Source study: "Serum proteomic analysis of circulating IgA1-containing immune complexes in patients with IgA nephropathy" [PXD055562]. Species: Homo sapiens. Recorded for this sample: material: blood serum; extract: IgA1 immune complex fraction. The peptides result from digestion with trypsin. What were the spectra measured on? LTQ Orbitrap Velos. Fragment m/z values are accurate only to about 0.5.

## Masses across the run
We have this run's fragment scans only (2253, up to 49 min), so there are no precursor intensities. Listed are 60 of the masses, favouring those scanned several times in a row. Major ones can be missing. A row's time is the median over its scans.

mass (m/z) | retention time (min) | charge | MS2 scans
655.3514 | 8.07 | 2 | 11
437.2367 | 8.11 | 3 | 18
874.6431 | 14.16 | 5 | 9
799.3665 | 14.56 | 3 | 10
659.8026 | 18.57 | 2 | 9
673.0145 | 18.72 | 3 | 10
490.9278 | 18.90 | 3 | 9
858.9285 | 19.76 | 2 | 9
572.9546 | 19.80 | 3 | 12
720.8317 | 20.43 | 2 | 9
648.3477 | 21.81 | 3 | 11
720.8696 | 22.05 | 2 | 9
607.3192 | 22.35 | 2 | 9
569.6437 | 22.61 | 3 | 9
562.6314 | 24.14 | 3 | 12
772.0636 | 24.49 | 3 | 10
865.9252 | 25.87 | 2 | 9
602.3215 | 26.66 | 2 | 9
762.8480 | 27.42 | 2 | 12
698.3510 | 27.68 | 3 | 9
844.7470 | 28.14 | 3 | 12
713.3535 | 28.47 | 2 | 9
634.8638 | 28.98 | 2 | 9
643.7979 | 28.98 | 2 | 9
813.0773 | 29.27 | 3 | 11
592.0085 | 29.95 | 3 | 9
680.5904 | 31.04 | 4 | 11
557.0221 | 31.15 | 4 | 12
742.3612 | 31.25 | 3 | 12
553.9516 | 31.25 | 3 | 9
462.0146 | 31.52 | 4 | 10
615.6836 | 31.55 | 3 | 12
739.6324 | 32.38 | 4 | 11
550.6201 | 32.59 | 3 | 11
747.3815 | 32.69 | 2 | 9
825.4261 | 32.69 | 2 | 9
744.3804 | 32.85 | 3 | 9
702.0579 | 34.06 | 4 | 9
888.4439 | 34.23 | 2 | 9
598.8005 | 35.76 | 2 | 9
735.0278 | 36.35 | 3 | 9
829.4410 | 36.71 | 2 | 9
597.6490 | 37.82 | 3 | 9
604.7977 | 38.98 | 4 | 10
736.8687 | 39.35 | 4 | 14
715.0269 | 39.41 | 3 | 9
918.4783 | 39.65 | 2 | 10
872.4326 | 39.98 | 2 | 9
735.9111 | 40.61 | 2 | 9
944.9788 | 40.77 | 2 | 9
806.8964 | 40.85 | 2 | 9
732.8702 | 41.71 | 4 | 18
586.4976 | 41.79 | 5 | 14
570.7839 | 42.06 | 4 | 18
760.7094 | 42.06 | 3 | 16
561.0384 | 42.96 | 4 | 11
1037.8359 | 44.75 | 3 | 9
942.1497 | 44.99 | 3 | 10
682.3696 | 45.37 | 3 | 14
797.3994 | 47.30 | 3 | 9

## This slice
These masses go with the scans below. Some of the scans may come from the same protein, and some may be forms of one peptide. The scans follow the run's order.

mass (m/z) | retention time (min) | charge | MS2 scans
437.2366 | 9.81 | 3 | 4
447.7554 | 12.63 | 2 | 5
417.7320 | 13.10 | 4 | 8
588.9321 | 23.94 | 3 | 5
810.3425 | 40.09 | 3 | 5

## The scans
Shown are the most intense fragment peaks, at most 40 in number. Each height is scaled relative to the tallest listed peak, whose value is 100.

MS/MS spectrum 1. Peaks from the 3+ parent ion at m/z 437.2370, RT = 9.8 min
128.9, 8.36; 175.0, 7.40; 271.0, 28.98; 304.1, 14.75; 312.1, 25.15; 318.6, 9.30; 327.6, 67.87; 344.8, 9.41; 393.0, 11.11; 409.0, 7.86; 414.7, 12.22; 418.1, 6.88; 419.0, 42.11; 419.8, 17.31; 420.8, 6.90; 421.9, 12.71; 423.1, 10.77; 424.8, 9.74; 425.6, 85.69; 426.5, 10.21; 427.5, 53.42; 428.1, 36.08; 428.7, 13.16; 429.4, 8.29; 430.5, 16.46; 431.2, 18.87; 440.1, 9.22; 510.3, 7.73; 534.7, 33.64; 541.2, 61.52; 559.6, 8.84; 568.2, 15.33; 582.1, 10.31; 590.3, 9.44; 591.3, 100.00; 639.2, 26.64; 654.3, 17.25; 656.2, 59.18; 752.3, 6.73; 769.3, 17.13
Candidates, best first:
1) KTPAERDSIHR, 90%
Protein: Leucine-rich repeat and guanylate kinase domain-containing protein (LRGUK, Q96M69)
Peaks accounted for: b3 at 327.6, y3 at 425.6, y3 M+1 at 426.5, y9++ at 541.2, b10-H2O++ at 559.6, y10++ at 591.3

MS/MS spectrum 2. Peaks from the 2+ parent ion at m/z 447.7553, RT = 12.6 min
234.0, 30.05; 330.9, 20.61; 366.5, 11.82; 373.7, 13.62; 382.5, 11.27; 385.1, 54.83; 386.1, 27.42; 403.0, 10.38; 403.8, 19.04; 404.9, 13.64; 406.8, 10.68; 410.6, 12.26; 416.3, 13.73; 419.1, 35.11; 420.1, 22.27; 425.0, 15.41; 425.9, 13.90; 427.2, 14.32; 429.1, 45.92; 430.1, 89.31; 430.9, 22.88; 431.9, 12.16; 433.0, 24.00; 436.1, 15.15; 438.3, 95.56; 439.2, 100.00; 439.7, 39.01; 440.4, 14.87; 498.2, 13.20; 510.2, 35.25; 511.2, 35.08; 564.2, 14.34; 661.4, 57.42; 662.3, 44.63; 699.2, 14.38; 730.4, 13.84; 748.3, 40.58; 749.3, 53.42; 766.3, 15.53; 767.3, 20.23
Candidates, best first:
1) KSSFLANK, 25%
Protein: Kinesin-like protein KIF14 (KIF14, Q15058), if the peptide is right
Peaks accounted for: parent-H2O++ at 439.2, b7-H2O at 730.4, b7 at 748.3, y7 at 766.3

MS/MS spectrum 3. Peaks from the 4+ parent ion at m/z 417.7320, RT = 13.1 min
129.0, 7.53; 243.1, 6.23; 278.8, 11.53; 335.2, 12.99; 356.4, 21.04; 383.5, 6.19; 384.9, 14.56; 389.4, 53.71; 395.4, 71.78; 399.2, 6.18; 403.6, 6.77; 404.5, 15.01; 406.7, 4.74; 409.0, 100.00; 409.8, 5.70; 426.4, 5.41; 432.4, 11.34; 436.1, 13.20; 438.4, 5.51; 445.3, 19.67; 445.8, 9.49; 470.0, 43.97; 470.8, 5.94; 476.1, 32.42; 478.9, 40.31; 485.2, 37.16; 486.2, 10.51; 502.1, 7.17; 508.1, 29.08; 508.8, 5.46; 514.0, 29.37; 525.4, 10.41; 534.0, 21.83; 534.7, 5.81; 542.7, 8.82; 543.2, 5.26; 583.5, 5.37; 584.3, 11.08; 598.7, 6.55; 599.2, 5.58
Candidates, best first:
1) GGKIEVQLKNEHTSK, 99%
Protein: Vitamin K-dependent protein S (PROS1, P07225)
Peaks accounted for: y1-H2O at 129.0, y3 at 335.2, y10+++ at 395.4, y12+++ at 476.1, y8++ at 478.9, b5 at 485.2, b5 M+1 at 486.2, b14+++ at 508.1, b10-H2O++ at 525.4, y9++ at 542.7, b6 at 584.3, b11++ at 598.7

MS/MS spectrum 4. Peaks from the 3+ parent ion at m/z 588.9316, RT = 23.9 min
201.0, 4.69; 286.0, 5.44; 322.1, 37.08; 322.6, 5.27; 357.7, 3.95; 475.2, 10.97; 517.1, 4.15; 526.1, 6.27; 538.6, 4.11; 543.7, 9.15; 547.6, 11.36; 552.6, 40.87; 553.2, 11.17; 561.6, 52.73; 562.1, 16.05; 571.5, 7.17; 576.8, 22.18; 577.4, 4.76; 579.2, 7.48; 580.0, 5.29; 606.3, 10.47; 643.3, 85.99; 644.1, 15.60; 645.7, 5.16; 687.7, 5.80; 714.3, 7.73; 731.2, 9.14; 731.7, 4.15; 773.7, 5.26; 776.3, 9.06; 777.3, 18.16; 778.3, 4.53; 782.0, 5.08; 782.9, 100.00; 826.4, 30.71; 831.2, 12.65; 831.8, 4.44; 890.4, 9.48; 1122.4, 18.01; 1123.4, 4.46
Candidates, best first:
1) LSCSYSHWSAPAPQCK, 99%
Protein: C4b-binding protein alpha chain (C4BPA, P04003)
Peaks accounted for: b2 at 201.0, b3-H2O at 286.0, y6++ at 322.1, y7++ at 357.7, y4 at 475.2, b9-H2O++ at 517.1, b10-H2O++ at 552.6, b10++ at 561.6, y11++ at 606.3, y6 at 643.3, y6 M+1 at 644.1, b12++ at 645.7, y12++ at 687.7, y7 at 714.3, y13++ at 731.2, y14-H2O++ at 773.7, y14++ at 782.9, y15++ at 826.4, b10 at 1122.4, b10 M+1 at 1123.4

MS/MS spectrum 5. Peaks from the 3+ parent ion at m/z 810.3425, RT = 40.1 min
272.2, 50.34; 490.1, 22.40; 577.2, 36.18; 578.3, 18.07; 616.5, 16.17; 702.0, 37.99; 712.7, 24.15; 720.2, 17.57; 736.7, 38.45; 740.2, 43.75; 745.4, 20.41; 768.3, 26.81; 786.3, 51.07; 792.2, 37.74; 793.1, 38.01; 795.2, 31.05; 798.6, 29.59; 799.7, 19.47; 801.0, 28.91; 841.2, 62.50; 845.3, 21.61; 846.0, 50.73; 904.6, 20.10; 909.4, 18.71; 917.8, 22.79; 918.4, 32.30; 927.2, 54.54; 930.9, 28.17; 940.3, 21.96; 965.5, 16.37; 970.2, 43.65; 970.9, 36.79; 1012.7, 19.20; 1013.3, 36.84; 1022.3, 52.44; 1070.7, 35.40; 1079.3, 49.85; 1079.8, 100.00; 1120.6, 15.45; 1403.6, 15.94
Candidates, best first:
1) HSGEENFYAYGFSVTYSCDPR, 99%
Protein: C4b-binding protein alpha chain (C4BPA, P04003)
Peaks accounted for: y2 at 272.2, y4 at 490.1, y5 at 577.2, y5 M+1 at 578.3, y11++ at 616.5, b12++ at 702.0, y6 at 740.2, b13++ at 745.4, b14++ at 795.2, y7 at 841.2, b15++ at 845.3, b16-H2O++ at 917.8, b16++ at 927.2, y8 at 940.3, b17++ at 970.2, b18++ at 1022.3, b19++ at 1079.8

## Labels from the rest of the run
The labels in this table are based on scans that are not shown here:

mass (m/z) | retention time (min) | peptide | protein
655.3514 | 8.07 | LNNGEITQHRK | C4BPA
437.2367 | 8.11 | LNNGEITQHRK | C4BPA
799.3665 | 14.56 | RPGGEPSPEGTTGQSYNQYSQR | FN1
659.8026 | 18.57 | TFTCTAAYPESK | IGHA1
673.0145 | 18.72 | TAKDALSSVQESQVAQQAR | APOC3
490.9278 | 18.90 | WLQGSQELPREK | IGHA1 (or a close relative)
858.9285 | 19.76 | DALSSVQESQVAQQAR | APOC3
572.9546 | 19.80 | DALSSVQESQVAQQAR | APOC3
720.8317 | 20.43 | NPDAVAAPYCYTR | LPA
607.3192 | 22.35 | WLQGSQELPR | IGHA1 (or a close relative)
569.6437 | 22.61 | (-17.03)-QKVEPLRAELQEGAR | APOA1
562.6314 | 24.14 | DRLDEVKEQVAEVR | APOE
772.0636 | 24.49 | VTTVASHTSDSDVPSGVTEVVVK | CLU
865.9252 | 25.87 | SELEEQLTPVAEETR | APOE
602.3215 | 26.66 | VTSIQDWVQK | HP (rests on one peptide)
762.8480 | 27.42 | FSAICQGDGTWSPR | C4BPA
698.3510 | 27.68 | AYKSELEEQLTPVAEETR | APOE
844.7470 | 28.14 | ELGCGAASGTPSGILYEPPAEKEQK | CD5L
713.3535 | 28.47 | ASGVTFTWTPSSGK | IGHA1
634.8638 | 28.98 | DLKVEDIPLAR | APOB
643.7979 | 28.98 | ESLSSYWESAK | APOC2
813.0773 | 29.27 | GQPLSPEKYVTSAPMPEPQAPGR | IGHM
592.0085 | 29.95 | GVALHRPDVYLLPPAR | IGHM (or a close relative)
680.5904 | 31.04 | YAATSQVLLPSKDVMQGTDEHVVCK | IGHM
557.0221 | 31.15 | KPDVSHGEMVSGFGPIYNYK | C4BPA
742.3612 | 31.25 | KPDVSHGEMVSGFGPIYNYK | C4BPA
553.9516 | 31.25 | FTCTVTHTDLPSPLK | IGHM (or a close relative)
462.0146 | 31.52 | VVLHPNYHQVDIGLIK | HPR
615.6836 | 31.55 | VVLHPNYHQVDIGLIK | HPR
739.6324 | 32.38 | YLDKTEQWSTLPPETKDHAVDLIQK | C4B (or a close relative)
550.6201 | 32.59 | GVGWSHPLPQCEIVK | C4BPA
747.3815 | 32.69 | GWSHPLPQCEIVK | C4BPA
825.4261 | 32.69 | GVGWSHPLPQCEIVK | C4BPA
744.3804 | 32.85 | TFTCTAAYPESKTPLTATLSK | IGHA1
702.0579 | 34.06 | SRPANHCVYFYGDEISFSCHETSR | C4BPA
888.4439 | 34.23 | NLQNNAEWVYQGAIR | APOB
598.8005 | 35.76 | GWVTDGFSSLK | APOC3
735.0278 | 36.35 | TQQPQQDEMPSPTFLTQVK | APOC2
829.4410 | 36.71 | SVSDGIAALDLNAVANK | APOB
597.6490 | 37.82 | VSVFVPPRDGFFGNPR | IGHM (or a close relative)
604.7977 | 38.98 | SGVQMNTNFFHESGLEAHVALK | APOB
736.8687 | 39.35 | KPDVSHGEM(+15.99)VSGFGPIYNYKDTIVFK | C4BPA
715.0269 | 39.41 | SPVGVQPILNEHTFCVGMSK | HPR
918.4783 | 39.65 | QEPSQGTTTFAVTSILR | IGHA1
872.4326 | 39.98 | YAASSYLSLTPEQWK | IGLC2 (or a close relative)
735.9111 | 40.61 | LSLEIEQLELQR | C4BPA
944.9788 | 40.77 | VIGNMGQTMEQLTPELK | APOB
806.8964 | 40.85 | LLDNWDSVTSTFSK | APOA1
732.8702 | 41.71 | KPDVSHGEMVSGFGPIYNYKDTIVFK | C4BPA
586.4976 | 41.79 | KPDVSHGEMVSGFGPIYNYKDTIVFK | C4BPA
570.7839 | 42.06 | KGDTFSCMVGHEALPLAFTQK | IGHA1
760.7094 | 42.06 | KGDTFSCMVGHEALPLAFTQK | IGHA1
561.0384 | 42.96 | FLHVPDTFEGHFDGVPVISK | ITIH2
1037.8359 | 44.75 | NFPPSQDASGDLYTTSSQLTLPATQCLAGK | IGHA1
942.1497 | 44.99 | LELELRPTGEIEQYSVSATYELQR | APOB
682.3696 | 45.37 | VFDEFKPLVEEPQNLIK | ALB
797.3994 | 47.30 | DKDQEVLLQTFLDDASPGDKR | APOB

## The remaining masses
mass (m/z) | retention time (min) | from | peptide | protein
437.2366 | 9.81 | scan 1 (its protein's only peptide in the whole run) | KTPAERDSIHR | LRGUK (rests on one peptide)
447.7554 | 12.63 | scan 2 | KSSFLANK (only a guess) | KIF14, if the peptide is right
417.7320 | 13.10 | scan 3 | GGKIEVQLKNEHTSK | PROS1
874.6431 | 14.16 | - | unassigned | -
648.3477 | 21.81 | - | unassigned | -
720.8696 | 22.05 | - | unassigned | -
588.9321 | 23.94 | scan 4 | LSCSYSHWSAPAPQCK | C4BPA
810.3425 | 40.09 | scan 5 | HSGEENFYAYGFSVTYSCDPR | C4BPA

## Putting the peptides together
- Scans 4 and 5: 2 peptides of C4b-binding protein alpha chain (C4BPA, P04003). These scans cover residues 186-206 and 466-481 of its 597 residues.